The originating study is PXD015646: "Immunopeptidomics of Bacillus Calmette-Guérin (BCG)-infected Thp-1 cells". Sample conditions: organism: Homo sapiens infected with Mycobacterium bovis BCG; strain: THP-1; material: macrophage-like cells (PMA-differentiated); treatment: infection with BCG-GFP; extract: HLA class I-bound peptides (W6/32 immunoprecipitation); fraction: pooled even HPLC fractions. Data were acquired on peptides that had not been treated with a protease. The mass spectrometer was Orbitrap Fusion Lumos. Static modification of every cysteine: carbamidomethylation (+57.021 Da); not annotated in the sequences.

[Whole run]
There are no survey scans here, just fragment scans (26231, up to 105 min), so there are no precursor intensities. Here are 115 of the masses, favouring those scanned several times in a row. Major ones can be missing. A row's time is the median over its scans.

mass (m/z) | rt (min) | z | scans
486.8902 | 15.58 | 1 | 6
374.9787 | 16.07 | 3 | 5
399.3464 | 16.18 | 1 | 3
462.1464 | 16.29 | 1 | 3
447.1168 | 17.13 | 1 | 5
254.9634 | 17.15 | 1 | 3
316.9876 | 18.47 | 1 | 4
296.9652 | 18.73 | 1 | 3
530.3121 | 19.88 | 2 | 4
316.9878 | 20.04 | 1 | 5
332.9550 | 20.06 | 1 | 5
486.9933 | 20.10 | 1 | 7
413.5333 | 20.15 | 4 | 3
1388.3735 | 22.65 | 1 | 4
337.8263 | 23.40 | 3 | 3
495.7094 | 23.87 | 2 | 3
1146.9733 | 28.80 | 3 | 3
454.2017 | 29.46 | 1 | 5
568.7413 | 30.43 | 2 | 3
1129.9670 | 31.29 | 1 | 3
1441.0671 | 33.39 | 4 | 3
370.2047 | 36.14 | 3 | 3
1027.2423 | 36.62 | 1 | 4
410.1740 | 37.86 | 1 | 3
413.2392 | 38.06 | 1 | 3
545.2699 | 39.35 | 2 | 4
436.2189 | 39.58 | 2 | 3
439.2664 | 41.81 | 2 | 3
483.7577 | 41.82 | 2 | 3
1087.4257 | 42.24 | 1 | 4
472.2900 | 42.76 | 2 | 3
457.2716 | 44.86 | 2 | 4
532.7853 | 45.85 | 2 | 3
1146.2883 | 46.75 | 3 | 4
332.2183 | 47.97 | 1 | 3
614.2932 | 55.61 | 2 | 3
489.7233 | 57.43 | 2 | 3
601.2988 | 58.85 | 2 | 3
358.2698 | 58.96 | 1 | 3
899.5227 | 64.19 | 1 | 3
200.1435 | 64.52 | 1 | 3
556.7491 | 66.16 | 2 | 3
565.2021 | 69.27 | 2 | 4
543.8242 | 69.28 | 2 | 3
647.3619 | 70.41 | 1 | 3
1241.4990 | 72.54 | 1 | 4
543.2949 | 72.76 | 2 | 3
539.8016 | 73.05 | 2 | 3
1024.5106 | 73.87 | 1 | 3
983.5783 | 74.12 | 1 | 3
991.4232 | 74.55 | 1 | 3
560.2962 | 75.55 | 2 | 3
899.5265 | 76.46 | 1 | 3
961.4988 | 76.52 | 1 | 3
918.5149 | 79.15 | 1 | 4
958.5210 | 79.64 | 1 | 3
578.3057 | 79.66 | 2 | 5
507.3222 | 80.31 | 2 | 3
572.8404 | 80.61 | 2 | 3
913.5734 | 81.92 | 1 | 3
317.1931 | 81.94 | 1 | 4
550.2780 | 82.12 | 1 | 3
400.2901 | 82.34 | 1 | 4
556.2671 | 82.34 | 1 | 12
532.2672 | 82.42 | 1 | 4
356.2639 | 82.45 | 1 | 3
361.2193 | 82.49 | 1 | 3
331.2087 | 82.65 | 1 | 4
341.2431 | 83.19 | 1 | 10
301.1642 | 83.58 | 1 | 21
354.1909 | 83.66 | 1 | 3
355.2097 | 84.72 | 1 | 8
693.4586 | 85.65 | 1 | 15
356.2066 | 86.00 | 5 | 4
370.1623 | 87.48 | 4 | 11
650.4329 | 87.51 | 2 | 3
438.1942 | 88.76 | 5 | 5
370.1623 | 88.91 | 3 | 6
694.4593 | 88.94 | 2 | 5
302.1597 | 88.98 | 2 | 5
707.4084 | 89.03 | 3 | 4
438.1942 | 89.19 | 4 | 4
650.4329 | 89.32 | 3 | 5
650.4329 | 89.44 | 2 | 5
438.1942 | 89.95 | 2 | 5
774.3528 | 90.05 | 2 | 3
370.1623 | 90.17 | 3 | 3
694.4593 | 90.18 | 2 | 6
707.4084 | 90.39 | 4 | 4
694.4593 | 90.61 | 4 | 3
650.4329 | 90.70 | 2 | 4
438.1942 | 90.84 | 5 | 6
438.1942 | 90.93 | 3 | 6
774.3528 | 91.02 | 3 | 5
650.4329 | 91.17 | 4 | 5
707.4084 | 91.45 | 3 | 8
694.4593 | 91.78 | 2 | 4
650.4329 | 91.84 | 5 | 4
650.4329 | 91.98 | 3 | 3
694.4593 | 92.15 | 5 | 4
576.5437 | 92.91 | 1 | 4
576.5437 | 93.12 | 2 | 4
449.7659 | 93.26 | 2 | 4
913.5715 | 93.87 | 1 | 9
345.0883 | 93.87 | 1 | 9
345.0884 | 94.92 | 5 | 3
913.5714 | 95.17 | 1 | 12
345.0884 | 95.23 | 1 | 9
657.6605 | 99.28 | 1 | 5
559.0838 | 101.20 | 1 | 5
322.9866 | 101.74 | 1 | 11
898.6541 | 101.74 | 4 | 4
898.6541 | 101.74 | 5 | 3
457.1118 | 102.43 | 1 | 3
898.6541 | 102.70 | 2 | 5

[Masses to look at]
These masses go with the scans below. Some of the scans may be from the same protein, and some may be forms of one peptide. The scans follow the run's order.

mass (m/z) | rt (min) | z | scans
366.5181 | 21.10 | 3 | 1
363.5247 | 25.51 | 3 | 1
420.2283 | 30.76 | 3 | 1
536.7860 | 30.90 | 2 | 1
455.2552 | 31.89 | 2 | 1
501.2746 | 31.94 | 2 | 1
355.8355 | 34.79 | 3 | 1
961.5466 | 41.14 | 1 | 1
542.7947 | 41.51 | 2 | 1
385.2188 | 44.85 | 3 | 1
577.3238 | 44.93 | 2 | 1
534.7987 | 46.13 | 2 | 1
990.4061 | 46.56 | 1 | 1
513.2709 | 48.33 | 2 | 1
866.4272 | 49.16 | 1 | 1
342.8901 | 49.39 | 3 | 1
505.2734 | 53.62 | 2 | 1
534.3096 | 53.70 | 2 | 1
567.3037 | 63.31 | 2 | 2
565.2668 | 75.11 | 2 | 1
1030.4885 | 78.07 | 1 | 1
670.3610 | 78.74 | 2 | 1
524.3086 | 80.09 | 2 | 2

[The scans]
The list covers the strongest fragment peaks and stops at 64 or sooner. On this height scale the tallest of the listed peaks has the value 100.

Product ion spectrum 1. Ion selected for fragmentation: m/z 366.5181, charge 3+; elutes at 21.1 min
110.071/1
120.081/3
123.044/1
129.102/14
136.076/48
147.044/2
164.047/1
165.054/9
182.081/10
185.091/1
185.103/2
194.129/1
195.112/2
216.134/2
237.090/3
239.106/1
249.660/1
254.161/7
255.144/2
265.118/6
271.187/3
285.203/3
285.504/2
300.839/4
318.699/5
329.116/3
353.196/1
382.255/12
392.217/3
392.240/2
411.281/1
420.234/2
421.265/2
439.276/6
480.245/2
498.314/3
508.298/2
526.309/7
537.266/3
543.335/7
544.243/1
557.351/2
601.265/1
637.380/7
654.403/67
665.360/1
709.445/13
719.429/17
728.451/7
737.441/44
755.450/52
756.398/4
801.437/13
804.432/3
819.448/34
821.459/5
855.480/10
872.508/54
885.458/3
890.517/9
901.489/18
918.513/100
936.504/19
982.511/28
What it could be:
* DPRKGSKM[+15.9949]Y - 90%
Peak labels: 918.513 y_8-CH4SO | 136.076 Y immonium | 982.511 y_8 | 182.081 y_1 | 265.118 y_2-CH4SO | 821.459 y_7-CH4SO | 885.458 y_7 | 537.266 y_5-CH4SO | 329.116 y_2 | 480.245 y_4-CH4SO | 665.360 y_6-CH4SO | 601.265 y_5 | 544.243 y_4 | 185.091 a_2

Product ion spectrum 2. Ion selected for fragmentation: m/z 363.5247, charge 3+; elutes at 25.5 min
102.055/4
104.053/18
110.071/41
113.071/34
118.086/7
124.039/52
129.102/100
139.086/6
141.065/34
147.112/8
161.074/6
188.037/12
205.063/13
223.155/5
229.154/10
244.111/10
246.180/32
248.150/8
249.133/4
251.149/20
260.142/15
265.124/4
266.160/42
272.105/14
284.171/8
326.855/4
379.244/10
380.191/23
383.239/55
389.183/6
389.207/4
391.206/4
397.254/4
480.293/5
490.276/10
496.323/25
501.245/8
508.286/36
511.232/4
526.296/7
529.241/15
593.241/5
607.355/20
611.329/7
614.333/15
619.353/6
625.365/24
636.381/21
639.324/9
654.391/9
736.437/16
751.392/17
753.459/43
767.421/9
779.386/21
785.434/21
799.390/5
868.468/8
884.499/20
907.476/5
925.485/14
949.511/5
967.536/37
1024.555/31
What it could be:
* GM[+15.9949]MKELHKV - 99%
Peak labels: 383.239 y_3 | 753.459 y_6 | 110.071 H immonium | 967.536 y_8-CH4SO | 508.286 int. KELH | 141.065 b_2-CH4SO | 246.180 y_2 | 496.323 y_4 | 625.365 y_5 | 380.191 int. ELH | 779.386 b_7-CH4SO | 884.499 y_7 | 607.355 y_5-H2O | 104.053 M immonium | 736.437 y_6-NH3 | 529.241 b_5-CH4SO | 272.105 b_3-CH4SO | 205.063 b_2 | 229.154 y_2-NH3 | 379.244 int. LHK | 118.086 y_1 | 389.183 int. MKE | 907.476 b_8-CH4SO | 593.241 b_5 | 102.055 E immonium

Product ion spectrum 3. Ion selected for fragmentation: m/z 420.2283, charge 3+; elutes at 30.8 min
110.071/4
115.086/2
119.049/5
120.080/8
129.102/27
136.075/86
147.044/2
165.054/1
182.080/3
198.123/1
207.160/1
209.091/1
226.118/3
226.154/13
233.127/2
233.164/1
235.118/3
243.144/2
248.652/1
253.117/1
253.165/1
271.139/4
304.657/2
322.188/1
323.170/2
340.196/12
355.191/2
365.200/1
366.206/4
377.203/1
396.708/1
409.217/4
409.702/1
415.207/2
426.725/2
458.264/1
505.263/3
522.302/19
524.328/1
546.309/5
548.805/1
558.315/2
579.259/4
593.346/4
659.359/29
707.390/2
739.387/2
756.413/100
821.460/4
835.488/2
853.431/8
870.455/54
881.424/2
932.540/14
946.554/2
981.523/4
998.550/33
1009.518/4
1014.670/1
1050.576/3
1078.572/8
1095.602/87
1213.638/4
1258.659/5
What it could be:
* YPKNPHLRAY - 99%
Peak labels: 756.413 y_6 | 1095.602 y_9 | 136.075 Y immonium | 870.455 y_7 | 998.550 y_8 | 659.359 y_5 | 522.302 y_4 | 226.154 int. PK | 340.196 int. PKN | 1078.572 y_9-NH3 | 853.431 y_7-NH3 | 1258.659 parent | 981.523 y_8-NH3 | 110.071 H immonium | 409.217 y_3 | 235.118 int. PH | 182.080 y_1 | 739.387 y_6-NH3 | 233.127 a_2 | 243.144 int. KN | 253.117 y_2

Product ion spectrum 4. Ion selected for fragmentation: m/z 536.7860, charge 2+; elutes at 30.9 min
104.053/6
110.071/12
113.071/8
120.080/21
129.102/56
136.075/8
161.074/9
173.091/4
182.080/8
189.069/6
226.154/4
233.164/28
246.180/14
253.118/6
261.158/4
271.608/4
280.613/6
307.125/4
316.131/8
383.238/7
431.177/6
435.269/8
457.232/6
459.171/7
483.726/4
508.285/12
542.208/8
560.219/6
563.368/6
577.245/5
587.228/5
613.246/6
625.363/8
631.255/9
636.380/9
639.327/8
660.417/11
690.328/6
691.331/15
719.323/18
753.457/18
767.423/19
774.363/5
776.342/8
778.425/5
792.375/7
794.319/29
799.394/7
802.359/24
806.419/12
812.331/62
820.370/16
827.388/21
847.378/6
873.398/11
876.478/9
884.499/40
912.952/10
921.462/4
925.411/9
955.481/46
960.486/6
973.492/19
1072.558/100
Compared with scan 2, this peptide measures about 15.99 Da lighter. The peaks in common include that scan's y_2, y_3, y_5, y_6 and y_7. Moved by the same mass: that scan's b_2 to 189.069, b_5 to 577.245.
What it could be:
* GMMKELHKV - 99%
Peak labels: 1072.558 parent | 955.481 b_8 | 884.499 y_7 | 827.388 b_7 | 753.457 y_6 | 246.180 y_2 | 508.285 int. KELH | 110.071 H immonium | 161.074 a_2 | 625.363 y_5 | 799.394 a_7 | 383.238 y_3 | 431.177 b_4-NH3 | 104.053 M immonium | 690.328 b_6 | 189.069 b_2 | 280.613 b_5-NH3++ | 560.219 b_5-NH3 | 577.245 b_5

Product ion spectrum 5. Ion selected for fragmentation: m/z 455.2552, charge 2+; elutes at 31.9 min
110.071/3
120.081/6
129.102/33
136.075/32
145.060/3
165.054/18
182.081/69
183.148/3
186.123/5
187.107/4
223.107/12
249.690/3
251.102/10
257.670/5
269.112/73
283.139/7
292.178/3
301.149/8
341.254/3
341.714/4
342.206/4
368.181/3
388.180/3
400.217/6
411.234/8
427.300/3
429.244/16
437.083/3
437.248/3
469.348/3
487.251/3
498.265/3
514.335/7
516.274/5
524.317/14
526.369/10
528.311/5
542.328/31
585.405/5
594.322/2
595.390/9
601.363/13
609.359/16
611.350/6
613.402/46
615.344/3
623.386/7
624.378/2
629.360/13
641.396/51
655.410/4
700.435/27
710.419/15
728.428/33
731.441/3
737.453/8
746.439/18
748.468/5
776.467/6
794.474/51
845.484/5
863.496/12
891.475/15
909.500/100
What it could be:
* DGKKIVSY - 99%
Peak labels: 909.500 parent | 269.112 y_2 | 182.081 y_1 | 794.474 y_7 | 641.396 b_6 | 613.402 a_6 | 728.428 b_7 | 136.075 Y immonium | 542.328 b_5 | 700.435 a_7 | 429.244 b_4 | 609.359 y_5 | 710.419 b_7-H2O | 524.317 b_5-H2O | 251.102 y_2-H2O | 411.234 b_4-H2O | 737.453 y_6 | 301.149 b_3 | 283.139 b_3-H2O | 623.386 b_6-H2O | 514.335 a_5 | 776.467 y_7-H2O | 186.123 int. GK | 187.107 int. VS | 427.300 int. GKKI | 341.254 int. KIV | 145.060 a_2 | 469.348 int. KKIV | 368.181 y_3

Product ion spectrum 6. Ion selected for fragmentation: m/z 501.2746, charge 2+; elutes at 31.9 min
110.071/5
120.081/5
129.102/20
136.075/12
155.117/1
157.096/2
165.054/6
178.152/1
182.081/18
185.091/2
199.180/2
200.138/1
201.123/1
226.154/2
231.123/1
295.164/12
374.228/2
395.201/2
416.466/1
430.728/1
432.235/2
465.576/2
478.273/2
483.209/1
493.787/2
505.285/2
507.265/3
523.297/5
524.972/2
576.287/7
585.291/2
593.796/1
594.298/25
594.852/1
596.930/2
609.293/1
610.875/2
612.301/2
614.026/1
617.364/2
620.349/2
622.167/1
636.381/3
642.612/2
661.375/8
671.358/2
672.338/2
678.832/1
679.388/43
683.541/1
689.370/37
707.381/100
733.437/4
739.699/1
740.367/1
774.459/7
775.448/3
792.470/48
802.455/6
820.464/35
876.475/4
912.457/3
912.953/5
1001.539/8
What it could be:
* SPKHGSIIY - 99%
Peak labels: 707.381 b_7 | 792.470 a_8 | 679.388 a_7 | 820.464 b_8 | 594.298 b_6 | 182.081 y_1 | 295.164 y_2 | 136.075 Y immonium | 1001.539 parent | 576.287 b_6-H2O | 802.455 b_8-H2O | 110.071 H immonium | 507.265 b_5 | 395.201 int. HGSI | 620.349 int. PKHGSI | 157.096 a_2 | 432.235 b_4-H2O | 226.154 int. PK | 185.091 b_2 | 201.123 int. SI

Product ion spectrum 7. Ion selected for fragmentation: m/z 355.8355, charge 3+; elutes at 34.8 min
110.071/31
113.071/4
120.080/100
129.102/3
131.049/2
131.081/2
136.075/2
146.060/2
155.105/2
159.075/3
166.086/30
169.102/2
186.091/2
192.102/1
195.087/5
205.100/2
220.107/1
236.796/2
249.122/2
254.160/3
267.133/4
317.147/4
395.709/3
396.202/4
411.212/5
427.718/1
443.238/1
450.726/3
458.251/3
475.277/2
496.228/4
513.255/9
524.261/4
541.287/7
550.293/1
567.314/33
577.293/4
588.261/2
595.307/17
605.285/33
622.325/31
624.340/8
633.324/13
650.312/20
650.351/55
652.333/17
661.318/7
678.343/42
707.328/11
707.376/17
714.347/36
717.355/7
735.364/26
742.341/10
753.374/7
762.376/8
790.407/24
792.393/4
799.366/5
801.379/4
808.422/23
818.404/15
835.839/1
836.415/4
What it could be:
* M[+15.9949]PRFGHGTF - 99%
Peak labels: 120.080 F immonium | 678.343 b_6-CH4SO | 714.347 a_6 | 605.285 b_5 | 110.071 H immonium | 166.086 y_1 | 735.364 b_7-CH4SO | 652.333 int. PRFGHG | 595.307 int. PRFGH | 742.341 b_6 | 541.287 b_5-CH4SO | 799.366 b_7 | 267.133 y_2 | 836.415 b_8-CH4SO | 577.293 a_5 | 458.251 int. PRFG | 450.726 y_8-H2O++ | 249.122 y_2-H2O | 588.261 b_5-NH3

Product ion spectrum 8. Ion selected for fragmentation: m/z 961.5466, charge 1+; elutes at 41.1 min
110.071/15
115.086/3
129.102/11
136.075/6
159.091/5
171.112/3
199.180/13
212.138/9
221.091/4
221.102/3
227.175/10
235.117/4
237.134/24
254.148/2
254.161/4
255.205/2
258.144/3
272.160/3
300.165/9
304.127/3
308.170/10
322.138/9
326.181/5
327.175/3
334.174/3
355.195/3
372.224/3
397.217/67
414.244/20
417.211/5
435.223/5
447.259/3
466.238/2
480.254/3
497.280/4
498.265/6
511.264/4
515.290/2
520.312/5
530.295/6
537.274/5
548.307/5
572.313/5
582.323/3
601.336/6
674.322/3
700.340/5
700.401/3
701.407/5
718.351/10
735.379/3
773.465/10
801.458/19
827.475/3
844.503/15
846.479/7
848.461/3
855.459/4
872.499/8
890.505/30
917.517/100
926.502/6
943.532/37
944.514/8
What it could be:
* LIYGTPRAA - 99%
Peak labels: 397.217 y_4-NH3 | 943.532 parent-H2O | 414.244 y_4 | 801.458 b_7 | 844.503 a_8 | 199.180 a_2 | 718.351 y_7-NH3 | 773.465 a_7 | 227.175 b_2 | 322.138 int. YGT | 944.514 parent-NH3 | 872.499 b_8 | 136.075 Y immonium | 530.295 b_5-H2O | 498.265 y_5-NH3 | 572.313 y_6 | 520.312 a_5 | 548.307 b_5 | 435.223 int. IYGT | 497.280 y_5-H2O | 304.127 int. YGT-H2O | 447.259 b_4 | 735.379 y_7 | 848.461 y_8 | 334.174 int. IYG | 515.290 y_5

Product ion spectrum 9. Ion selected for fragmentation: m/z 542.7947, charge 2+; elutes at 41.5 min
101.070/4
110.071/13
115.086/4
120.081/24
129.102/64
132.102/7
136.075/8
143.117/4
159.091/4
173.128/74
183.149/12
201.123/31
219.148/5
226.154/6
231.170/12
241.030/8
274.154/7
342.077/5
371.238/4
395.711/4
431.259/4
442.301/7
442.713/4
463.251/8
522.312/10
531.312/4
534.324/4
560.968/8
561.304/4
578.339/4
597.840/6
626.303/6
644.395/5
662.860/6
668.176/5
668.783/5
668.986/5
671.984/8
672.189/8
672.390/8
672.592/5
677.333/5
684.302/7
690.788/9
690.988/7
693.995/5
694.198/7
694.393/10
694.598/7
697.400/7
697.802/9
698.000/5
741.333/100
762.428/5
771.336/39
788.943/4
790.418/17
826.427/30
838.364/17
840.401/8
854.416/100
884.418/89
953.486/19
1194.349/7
What it could be:
* KM[+15.9949]HNVDIVL - 99%
Peak labels: 854.416 b_7 | 741.333 b_6 | 826.427 a_7 | 953.486 b_8 | 790.418 b_7-CH4SO | 110.071 H immonium | 231.170 y_2 | 672.390 y_6 | 132.102 y_1 | 626.303 b_5 | 677.333 b_6-CH4SO

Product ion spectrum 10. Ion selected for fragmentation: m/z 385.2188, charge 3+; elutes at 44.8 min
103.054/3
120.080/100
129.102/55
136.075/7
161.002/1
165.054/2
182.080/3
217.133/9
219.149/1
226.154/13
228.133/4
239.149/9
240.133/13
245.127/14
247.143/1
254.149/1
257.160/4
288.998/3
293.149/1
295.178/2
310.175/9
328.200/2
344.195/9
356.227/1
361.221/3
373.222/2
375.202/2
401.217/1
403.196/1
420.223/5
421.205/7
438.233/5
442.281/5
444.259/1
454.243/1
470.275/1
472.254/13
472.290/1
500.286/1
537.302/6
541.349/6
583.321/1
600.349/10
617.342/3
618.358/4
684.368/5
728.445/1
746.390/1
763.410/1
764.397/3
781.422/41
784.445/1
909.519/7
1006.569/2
What it could be:
* FPKPFVQKY - 99%
Peak labels: 120.080 F immonium | 781.422 y_6 | 245.127 b_2 | 472.254 int. PFVQ | 226.154 int. PK | 600.349 int. PFVQK | 344.195 int. PFV | 310.175 y_2 | 217.133 a_2 | 421.205 y_3-NH3 | 909.519 y_7 | 136.075 Y immonium | 537.302 y_4 | 420.223 y_3-H2O | 442.281 a_4 | 684.368 y_5 | 438.233 y_3 | 228.133 int. VQ | 257.160 int. QK | 764.397 y_6-NH3 | 182.080 y_1 | 617.342 b_5 | 375.202 int. FVQ | 373.222 b_3 | 1006.569 y_8 | 219.149 int. FV-CO | 356.227 int. VQK | 472.290 int. KPFV | 247.143 int. FV | 293.149 y_2-NH3 | 470.275 b_4

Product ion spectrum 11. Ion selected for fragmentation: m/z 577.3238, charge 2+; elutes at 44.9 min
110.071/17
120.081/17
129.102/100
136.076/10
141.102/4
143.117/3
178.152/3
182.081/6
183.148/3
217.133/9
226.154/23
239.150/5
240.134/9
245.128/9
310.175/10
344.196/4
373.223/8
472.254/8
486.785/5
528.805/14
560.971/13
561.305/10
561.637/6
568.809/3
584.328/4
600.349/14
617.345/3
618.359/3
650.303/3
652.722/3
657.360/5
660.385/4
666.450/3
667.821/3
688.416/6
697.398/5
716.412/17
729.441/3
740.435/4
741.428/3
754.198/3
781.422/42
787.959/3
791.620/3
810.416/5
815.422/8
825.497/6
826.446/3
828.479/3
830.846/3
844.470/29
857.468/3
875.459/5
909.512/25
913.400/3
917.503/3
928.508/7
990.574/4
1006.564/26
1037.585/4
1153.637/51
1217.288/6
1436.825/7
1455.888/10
Same neutral mass as scan 10, at another charge and at about the same time. Shared peaks include that scan's b_2, b_3, b_5, y_1, y_2, y_6, y_7 and y_8.
What it could be:
* FPKPFVQKY - 99%
Peak labels: 1153.637 parent | 781.422 y_6 | 844.470 b_7 | 1006.564 y_8 | 909.512 y_7 | 716.412 b_6 | 120.081 F immonium | 600.349 int. PFVQK | 310.175 y_2 | 136.076 Y immonium | 245.128 b_2 | 217.133 a_2 | 373.223 b_3 | 472.254 int. PFVQ | 182.081 y_1 | 688.416 a_6 | 486.785 b_8++ | 697.398 int. PKPFVQ | 344.196 int. PFV | 617.345 b_5 | 568.809 parent-NH3++

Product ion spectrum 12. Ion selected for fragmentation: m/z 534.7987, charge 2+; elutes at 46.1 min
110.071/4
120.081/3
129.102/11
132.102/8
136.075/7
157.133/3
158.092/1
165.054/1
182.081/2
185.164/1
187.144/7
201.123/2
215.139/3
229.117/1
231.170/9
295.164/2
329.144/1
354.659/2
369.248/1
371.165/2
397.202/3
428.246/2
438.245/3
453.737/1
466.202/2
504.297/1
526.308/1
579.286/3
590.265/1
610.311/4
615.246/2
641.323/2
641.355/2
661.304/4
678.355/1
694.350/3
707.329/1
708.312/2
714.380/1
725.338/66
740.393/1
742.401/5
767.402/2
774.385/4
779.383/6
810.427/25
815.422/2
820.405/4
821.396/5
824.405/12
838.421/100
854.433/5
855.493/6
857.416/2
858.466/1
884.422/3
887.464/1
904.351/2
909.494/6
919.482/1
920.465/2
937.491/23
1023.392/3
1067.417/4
Compared with scan 9, the neutral mass is about 15.99 Da lighter. Recurring here: that scan's y_1 and y_2. Moved by the same mass: that scan's b_5 to 610.311, b_6 to 725.338, b_7 to 838.421, b_8 to 937.491.
What it could be:
* KMHNVDIVL - 99%
Peak labels: 838.421 b_7 | 725.338 b_6 | 810.427 a_7 | 937.491 b_8 | 231.170 y_2 | 132.102 y_1 | 909.494 a_8 | 821.396 b_7-NH3 | 610.311 b_5 | 820.405 b_7-H2O | 110.071 H immonium | 397.202 b_3 | 466.202 int. HNVD | 708.312 b_6-NH3 | 920.465 b_8-NH3 | 354.659 b_6-NH3++ | 201.123 int. DI-CO | 707.329 b_6-H2O | 919.482 b_8-H2O | 229.117 int. DI | 329.144 int. NVD

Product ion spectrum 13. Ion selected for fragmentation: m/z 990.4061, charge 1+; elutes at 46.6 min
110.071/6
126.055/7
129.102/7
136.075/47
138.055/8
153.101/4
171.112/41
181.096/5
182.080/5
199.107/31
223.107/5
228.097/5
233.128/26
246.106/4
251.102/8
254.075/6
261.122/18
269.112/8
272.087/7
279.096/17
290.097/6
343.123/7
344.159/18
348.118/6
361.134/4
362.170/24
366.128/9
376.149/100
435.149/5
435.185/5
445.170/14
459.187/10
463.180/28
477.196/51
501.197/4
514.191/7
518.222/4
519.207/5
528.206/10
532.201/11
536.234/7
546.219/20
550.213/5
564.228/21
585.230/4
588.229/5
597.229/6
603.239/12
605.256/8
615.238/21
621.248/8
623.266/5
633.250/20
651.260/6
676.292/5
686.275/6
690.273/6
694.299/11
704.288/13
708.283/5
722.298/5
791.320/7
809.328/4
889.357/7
What it could be:
* TPYDSSASY - 99%
Peak labels: 376.149 int. PYD | 477.196 b_4 | 136.075 Y immonium | 171.112 a_2 | 199.107 b_2 | 463.180 int. PYDS | 362.170 b_3 | 564.228 b_5 | 633.250 b_6-H2O | 546.219 b_5-H2O | 704.288 b_7-H2O | 694.299 a_7 | 459.187 b_4-H2O | 366.128 int. YDS | 269.112 y_2 | 621.248 int. PYDSSA | 251.102 y_2-H2O | 272.087 int. DSS-H2O | 791.320 b_8-H2O | 889.357 y_8 | 536.234 a_5 | 348.118 int. YDS-H2O | 651.260 b_6 | 290.097 int. DSS | 623.266 a_6 | 722.298 b_7 | 228.097 int. SSA-H2O | 550.213 int. PYDSS | 182.080 y_1 | 361.134 int. DSSA | 809.328 b_8 | 246.106 int. SSA

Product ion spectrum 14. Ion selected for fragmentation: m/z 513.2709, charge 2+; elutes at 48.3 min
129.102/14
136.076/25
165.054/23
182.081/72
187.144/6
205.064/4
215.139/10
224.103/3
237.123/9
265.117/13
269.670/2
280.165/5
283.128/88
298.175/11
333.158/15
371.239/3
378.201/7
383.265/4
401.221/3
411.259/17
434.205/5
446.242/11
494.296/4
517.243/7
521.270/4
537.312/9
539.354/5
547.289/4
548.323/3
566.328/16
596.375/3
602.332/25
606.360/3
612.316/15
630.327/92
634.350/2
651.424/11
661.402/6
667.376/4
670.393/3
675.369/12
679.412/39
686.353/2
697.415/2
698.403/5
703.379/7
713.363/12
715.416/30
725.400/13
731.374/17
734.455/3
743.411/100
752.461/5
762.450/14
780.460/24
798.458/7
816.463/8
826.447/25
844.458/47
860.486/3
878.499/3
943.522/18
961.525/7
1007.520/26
What it could be:
* M[+15.9949]GKPSILTY - 99%
Peak labels: 743.411 b_7 | 630.327 b_6 | 283.128 y_2 | 182.081 y_1 | 844.458 b_8 | 679.412 b_7-CH4SO | 715.416 a_7 | 602.332 a_6 | 136.076 Y immonium | 826.447 b_8-H2O | 780.460 b_8-CH4SO | 411.259 int. PSIL | 566.328 b_6-CH4SO | 612.316 b_6-H2O | 333.158 b_3 | 725.400 b_7-H2O | 265.117 y_2-H2O | 675.369 y_6-H2O | 298.175 int. PSI | 215.139 int. LT | 816.463 a_8 | 378.201 y_3-H2O | 517.243 b_5 | 187.144 int. LT-CO | 280.165 int. PSI-H2O | 205.064 b_2 | 860.486 y_8-H2O | 878.499 y_8

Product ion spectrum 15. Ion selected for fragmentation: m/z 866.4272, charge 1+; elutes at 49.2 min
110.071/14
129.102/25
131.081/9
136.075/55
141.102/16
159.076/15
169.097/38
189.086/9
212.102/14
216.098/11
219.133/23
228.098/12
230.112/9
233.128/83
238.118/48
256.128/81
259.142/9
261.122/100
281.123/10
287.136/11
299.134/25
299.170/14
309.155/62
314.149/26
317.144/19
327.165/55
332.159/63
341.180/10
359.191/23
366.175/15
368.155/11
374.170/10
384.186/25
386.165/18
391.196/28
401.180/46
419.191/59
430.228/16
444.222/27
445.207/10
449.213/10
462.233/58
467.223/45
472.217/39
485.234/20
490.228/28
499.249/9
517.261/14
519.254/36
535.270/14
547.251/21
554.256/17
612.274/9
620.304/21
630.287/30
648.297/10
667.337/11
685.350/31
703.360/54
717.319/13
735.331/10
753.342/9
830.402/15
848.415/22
What it could be:
* YPASAGTSL - 99%
Peak labels: 261.122 b_2 | 233.128 a_2 | 256.128 int. PAS | 332.159 b_3 | 419.191 b_4 | 462.233 a_5 | 327.165 int. PASA | 136.075 Y immonium | 703.360 y_8 | 238.118 int. PAS-H2O | 401.180 b_4-H2O | 472.217 b_5-H2O | 169.097 int. PA | 519.254 a_6 | 685.350 y_8-H2O | 630.287 b_7-H2O | 490.228 b_5 | 391.196 a_4 | 384.186 int. PASAG | 359.191 y_4-H2O | 219.133 y_2 | 848.415 parent-H2O | 547.251 b_6 | 620.304 a_7 | 485.234 int. PASAGT | 317.144 int. SAGT | 430.228 y_5-H2O | 141.102 int. PA-CO | 159.076 int. AS | 535.270 y_6 | 517.261 y_6-H2O | 212.102 int. ASA-H2O | 717.319 b_8-H2O | 216.098 int. SAG | 287.136 int. ASAG | 648.297 b_7 | 735.331 b_8 | 131.081 int. AS-CO | 230.112 int. ASA | 189.086 int. TS

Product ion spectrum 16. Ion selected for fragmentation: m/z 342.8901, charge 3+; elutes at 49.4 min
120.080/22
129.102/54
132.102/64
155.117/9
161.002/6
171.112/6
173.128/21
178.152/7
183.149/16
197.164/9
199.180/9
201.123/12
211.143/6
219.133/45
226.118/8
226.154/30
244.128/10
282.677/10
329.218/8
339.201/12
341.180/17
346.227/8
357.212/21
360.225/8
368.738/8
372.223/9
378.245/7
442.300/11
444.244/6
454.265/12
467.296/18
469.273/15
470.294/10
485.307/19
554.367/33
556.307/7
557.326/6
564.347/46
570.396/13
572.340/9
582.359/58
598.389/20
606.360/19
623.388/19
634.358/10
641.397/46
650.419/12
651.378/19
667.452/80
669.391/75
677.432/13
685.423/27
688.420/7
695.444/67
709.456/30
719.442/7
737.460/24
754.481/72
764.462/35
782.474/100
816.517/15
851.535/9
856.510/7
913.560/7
What it could be:
* LPKDKLISL - 99%
Peak labels: 667.452 a_6 | 695.444 b_6 | 132.102 y_1 | 582.359 b_5 | 564.347 b_5-H2O | 219.133 y_2 | 554.367 a_5 | 357.212 int. DKL | 485.307 int. KDKL | 341.180 int. PKD | 183.149 a_2 | 469.273 int. PKDK | 816.517 y_7 | 677.432 b_6-H2O | 201.123 y_2-H2O | 454.265 b_4 | 442.300 int. KLIS | 470.294 int. DKLI | 282.677 b_5-H2O++ | 372.223 int. KDK | 688.420 y_6 | 211.143 b_2

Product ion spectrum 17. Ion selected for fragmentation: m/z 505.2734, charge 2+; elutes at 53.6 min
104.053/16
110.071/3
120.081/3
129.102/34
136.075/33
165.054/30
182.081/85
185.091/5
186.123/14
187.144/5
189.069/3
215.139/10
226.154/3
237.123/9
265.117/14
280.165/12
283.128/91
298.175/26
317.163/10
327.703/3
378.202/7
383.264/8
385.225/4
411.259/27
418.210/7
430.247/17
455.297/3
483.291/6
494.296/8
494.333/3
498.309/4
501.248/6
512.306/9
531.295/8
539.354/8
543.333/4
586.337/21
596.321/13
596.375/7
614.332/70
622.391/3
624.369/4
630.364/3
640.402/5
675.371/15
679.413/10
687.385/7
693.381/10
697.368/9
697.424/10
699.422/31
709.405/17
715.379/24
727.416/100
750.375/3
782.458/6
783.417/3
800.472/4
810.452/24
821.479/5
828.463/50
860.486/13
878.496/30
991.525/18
Compared with scan 14, the neutral mass is about 16.00 Da lighter. The peaks in common include scan 14's y_1, y_2 and y_8. Moved by the same mass: scan 14's b_2 to 189.069, b_3 to 317.163, b_5 to 501.248, b_6 to 614.332, b_7 to 727.416.
What it could be:
* MGKPSILTY - 99%
Peak labels: 727.416 b_7 | 283.128 y_2 | 182.081 y_1 | 614.332 b_6 | 828.463 b_8 | 136.075 Y immonium | 699.422 a_7 | 878.496 y_8 | 411.259 int. PSIL | 298.175 int. PSI | 810.452 b_8-H2O | 586.337 a_6 | 709.405 b_7-H2O | 104.053 M immonium | 675.371 y_6-H2O | 186.123 int. GK | 265.117 y_2-H2O | 596.321 y_5 | 860.486 y_8-H2O | 280.165 int. PSI-H2O | 215.139 int. LT | 693.381 y_6 | 317.163 b_3 | 512.306 int. PSILT | 378.202 y_3-H2O | 501.248 b_5 | 185.091 int. PS | 187.144 int. LT-CO | 821.479 y_7 | 800.472 a_8 | 189.069 b_2 | 226.154 int. KP

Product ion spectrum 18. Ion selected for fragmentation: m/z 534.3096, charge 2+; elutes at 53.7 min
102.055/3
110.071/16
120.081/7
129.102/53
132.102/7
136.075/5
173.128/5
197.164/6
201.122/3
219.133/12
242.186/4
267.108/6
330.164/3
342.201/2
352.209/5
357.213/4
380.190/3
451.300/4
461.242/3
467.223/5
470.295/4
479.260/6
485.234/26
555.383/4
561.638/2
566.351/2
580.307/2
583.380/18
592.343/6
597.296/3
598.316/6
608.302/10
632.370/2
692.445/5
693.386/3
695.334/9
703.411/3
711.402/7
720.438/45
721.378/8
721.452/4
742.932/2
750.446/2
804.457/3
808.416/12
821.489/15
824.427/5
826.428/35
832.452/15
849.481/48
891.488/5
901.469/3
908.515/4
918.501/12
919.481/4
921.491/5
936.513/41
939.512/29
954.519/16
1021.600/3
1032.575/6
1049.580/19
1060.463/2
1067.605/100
What it could be:
* KLDLIHESI - 99%
Peak labels: 1067.605 parent | 849.481 b_7 | 720.438 b_6 | 936.513 b_8 | 826.428 y_7 | 939.512 y_8 | 485.234 y_4 | 583.380 b_5 | 110.071 H immonium | 821.489 a_7 | 832.452 b_7-NH3 | 219.133 y_2 | 808.416 y_7-H2O | 918.501 b_8-H2O | 132.102 y_1 | 711.402 y_6 | 267.108 int. HE | 479.260 int. DLIH | 598.316 y_5 | 352.209 b_6-NH3++ | 692.445 a_6 | 467.223 y_4-H2O | 555.383 a_5 | 242.186 b_2 | 919.481 b_8-NH3 | 470.295 b_4 | 908.515 a_8 | 357.213 b_3 | 330.164 y_3-H2O | 102.055 E immonium | 201.122 y_2-H2O | 703.411 b_6-NH3 | 693.386 y_6-H2O | 380.190 int. IHE | 580.307 y_5-H2O | 566.351 b_5-NH3 | 342.201 int. LDL

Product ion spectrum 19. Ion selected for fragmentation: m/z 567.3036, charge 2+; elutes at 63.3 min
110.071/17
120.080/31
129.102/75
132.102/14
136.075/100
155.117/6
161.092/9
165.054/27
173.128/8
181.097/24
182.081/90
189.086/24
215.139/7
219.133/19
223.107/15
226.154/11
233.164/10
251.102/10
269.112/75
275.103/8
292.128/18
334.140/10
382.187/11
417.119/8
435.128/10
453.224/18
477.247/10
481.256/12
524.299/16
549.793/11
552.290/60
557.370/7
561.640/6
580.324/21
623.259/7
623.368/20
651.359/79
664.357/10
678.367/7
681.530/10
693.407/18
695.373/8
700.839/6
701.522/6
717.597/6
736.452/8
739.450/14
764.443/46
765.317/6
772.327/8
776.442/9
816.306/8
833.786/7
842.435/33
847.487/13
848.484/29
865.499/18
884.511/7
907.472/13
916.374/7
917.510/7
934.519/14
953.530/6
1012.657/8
What it could be:
* APFHVVITSY - 99%
Peak labels: 136.075 Y immonium | 182.081 y_1 | 651.359 b_6 | 269.112 y_2 | 552.290 b_5 | 764.443 b_7 | 120.080 F immonium | 189.086 int. TS | 580.324 int. PFHVV | 623.368 a_6 | 693.407 int. PFHVVI | 453.224 b_4 | 110.071 H immonium | 524.299 a_5 | 934.519 b_9-H2O | 847.487 b_8-H2O | 481.256 int. PFHV | 382.187 int. PFH | 251.102 y_2-H2O | 161.092 int. TS-CO | 736.452 a_7 | 215.139 int. IT

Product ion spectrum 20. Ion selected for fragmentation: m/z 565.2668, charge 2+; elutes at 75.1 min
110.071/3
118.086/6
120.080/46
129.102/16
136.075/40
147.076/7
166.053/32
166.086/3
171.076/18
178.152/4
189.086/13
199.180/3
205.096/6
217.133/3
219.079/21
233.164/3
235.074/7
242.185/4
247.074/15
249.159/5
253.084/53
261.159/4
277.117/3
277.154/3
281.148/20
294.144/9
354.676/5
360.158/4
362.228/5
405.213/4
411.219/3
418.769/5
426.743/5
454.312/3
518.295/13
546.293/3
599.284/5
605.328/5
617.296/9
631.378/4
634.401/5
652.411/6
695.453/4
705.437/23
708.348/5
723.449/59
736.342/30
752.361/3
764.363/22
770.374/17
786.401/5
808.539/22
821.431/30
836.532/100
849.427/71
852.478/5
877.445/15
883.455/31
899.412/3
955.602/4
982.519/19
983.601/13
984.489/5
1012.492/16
What it could be:
* DMIKEFISM[+15.9949] - 99%
Peak labels: 253.084 y_2 | 120.080 F immonium | 166.053 y_1 | 883.455 y_7 | 764.363 b_6 | 219.079 a_2 | 770.374 y_6 | 247.074 b_2 | 877.445 b_7 | 189.086 y_2-CH4SO | 518.295 int. IKEF | 617.296 b_5 | 235.074 y_2-H2O | 599.284 b_5-H2O | 360.158 b_3 | 405.213 int. KEF | 752.361 y_6-H2O

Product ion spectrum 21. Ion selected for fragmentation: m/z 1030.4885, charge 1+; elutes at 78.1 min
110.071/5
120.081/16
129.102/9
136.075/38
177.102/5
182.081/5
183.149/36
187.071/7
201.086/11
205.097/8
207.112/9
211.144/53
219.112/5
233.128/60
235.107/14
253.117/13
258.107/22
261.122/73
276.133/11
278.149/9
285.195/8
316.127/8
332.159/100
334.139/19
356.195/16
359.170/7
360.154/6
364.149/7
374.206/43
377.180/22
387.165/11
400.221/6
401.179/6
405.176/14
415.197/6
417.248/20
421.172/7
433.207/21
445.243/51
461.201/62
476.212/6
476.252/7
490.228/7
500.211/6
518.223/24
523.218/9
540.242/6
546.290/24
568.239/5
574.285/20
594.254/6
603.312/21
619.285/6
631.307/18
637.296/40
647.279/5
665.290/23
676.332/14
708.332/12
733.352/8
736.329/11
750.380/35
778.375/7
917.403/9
What it could be:
* LPYAEGFAY - 99%
Peak labels: 332.159 int. PYA | 461.201 int. PYAE | 211.144 b_2 | 445.243 b_4 | 374.206 b_3 | 136.075 Y immonium | 183.149 a_2 | 750.380 a_7 | 518.223 int. PYAEG | 546.290 a_5 | 665.290 int. PYAEGF | 258.107 int. AEG | 603.312 a_6 | 417.248 a_4 | 574.285 b_5 | 334.139 int. EGF | 631.307 b_6 | 120.081 F immonium | 405.176 int. AEGF | 235.107 y_2-H2O | 253.117 y_2 | 276.133 int. GFA | 917.403 y_8 | 316.127 int. EGF-H2O | 364.149 int. YAE | 421.172 int. YAEG | 778.375 b_7 | 182.081 y_1 | 568.239 y_5-H2O

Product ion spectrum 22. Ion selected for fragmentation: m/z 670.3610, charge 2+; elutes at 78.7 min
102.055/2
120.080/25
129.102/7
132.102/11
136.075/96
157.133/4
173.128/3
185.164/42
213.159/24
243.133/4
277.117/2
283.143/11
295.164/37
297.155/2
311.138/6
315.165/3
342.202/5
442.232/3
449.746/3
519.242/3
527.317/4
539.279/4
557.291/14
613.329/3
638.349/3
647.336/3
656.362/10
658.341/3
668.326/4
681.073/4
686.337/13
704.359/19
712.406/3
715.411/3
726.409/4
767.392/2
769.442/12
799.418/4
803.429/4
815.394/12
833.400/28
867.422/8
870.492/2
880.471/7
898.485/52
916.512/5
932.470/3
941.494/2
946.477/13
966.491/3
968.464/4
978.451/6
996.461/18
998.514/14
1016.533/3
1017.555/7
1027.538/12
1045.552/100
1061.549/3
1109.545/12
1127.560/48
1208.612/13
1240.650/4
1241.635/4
What it could be:
* VLEGKELEFYL - 99%
Peak labels: 1045.552 b_9 | 136.075 Y immonium | 898.485 b_8 | 1127.560 y_9 | 185.164 a_2 | 295.164 y_2 | 120.080 F immonium | 213.159 b_2 | 998.514 y_8 | 1208.612 b_10 | 1027.538 b_9-H2O | 769.442 b_7 | 1109.545 y_9-H2O | 283.143 int. FY-CO | 132.102 y_1 | 656.362 b_6 | 1017.555 a_9 | 880.471 b_8-H2O | 311.138 int. FY | 342.202 b_3 | 1240.650 y_10 | 243.133 int. LE | 527.317 b_5 | 315.165 int. EGK | 442.232 y_3 | 519.242 int. ELEF | 449.746 b_8++ | 638.349 b_6-H2O | 941.494 y_7 | 870.492 a_8 | 297.155 int. EGK-H2O | 277.117 int. EF | 102.055 E immonium

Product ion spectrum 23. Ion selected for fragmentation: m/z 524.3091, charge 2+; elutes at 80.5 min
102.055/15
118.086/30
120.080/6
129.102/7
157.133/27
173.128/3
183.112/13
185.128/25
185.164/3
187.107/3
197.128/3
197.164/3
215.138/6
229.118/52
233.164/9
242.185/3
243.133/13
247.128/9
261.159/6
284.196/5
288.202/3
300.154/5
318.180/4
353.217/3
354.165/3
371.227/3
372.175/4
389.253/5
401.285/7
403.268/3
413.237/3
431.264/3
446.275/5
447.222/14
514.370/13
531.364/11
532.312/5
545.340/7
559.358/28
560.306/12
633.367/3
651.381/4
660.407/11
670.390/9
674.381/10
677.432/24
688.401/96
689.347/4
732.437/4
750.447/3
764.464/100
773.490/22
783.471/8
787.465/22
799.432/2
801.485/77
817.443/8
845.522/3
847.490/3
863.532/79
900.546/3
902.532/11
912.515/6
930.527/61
What it could be:
* KLFGIEIEV - 99%
Peak labels: 688.401 b_6 | 801.485 b_7 | 930.527 b_8 | 229.118 y_2-H2O | 118.086 y_1 | 559.358 b_5 | 773.490 a_7 | 102.055 E immonium | 447.222 int. FGIE | 243.133 int. IE | 902.532 a_8 | 531.364 a_5 | 660.407 a_6 | 233.164 int. LF-CO | 670.390 b_6-H2O | 247.128 y_2 | 783.471 b_7-H2O | 215.138 int. IE-CO | 120.080 F immonium | 912.515 b_8-H2O | 261.159 int. LF | 389.253 b_3 | 300.154 int. GIE | 446.275 b_4 | 318.180 int. LFG | 372.175 int. EIE | 242.185 b_2 | 413.237 int. GIEI | 354.165 int. EIE-H2O | 431.264 int. LFGI

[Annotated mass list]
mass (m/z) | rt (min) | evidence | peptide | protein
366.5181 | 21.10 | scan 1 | DPRKGSKM[+15.9949]Y | SNX9
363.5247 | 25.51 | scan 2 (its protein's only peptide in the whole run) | GM[+15.9949]MKELHKV | HERC6 (rests on one peptide)
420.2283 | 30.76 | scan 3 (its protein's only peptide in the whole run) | YPKNPHLRAY | SNAP29 (rests on one peptide)
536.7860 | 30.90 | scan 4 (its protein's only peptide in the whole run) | GMMKELHKV | HERC6 (rests on one peptide)
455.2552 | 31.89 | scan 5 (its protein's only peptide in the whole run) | DGKKIVSY | EXOG (rests on one peptide)
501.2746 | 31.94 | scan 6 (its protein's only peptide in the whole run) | SPKHGSIIY | ALDH1L2 (rests on one peptide)
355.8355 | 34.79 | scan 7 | M[+15.9949]PRFGHGTF | HDHD5
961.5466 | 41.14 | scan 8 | LIYGTPRAA | PRKAR1A (or a close relative)
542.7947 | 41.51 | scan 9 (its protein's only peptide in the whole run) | KM[+15.9949]HNVDIVL | ASPM (rests on one peptide)
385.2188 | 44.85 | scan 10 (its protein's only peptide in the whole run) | FPKPFVQKY | KDM7A (rests on one peptide)
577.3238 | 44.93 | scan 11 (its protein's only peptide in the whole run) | FPKPFVQKY | KDM7A (rests on one peptide)
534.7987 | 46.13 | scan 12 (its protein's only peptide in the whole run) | KMHNVDIVL | ASPM (rests on one peptide)
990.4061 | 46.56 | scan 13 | TPYDSSASY | IKZF1
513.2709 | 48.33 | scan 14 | M[+15.9949]GKPSILTY | HDHD5
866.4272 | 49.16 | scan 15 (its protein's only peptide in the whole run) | YPASAGTSL | RHBDD2 (rests on one peptide)
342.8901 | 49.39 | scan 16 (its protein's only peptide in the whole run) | LPKDKLISL | RFX2 (rests on one peptide)
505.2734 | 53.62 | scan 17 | MGKPSILTY | HDHD5
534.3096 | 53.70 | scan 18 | KLDLIHESI | EIF4G2
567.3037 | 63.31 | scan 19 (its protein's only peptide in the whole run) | APFHVVITSY | INO80 (rests on one peptide)
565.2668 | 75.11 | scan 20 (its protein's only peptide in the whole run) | DMIKEFISM[+15.9949] | PEX1 (rests on one peptide)
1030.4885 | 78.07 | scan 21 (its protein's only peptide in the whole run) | LPYAEGFAY | ETV5 (rests on one peptide)
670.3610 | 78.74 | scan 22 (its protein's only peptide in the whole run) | VLEGKELEFYL | RPS8 (rests on one peptide)
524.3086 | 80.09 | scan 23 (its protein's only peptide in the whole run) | KLFGIEIEV | PCDHGA10 (rests on one peptide)

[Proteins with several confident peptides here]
- Scans 7, 14 and 17: 2 peptides of Haloacid dehalogenase-like hydrolase domain-containing 5 (HDHD5, Q9BXW7, Homo sapiens). These scans cover residues 247-255 and 277-285 of its 423 residues.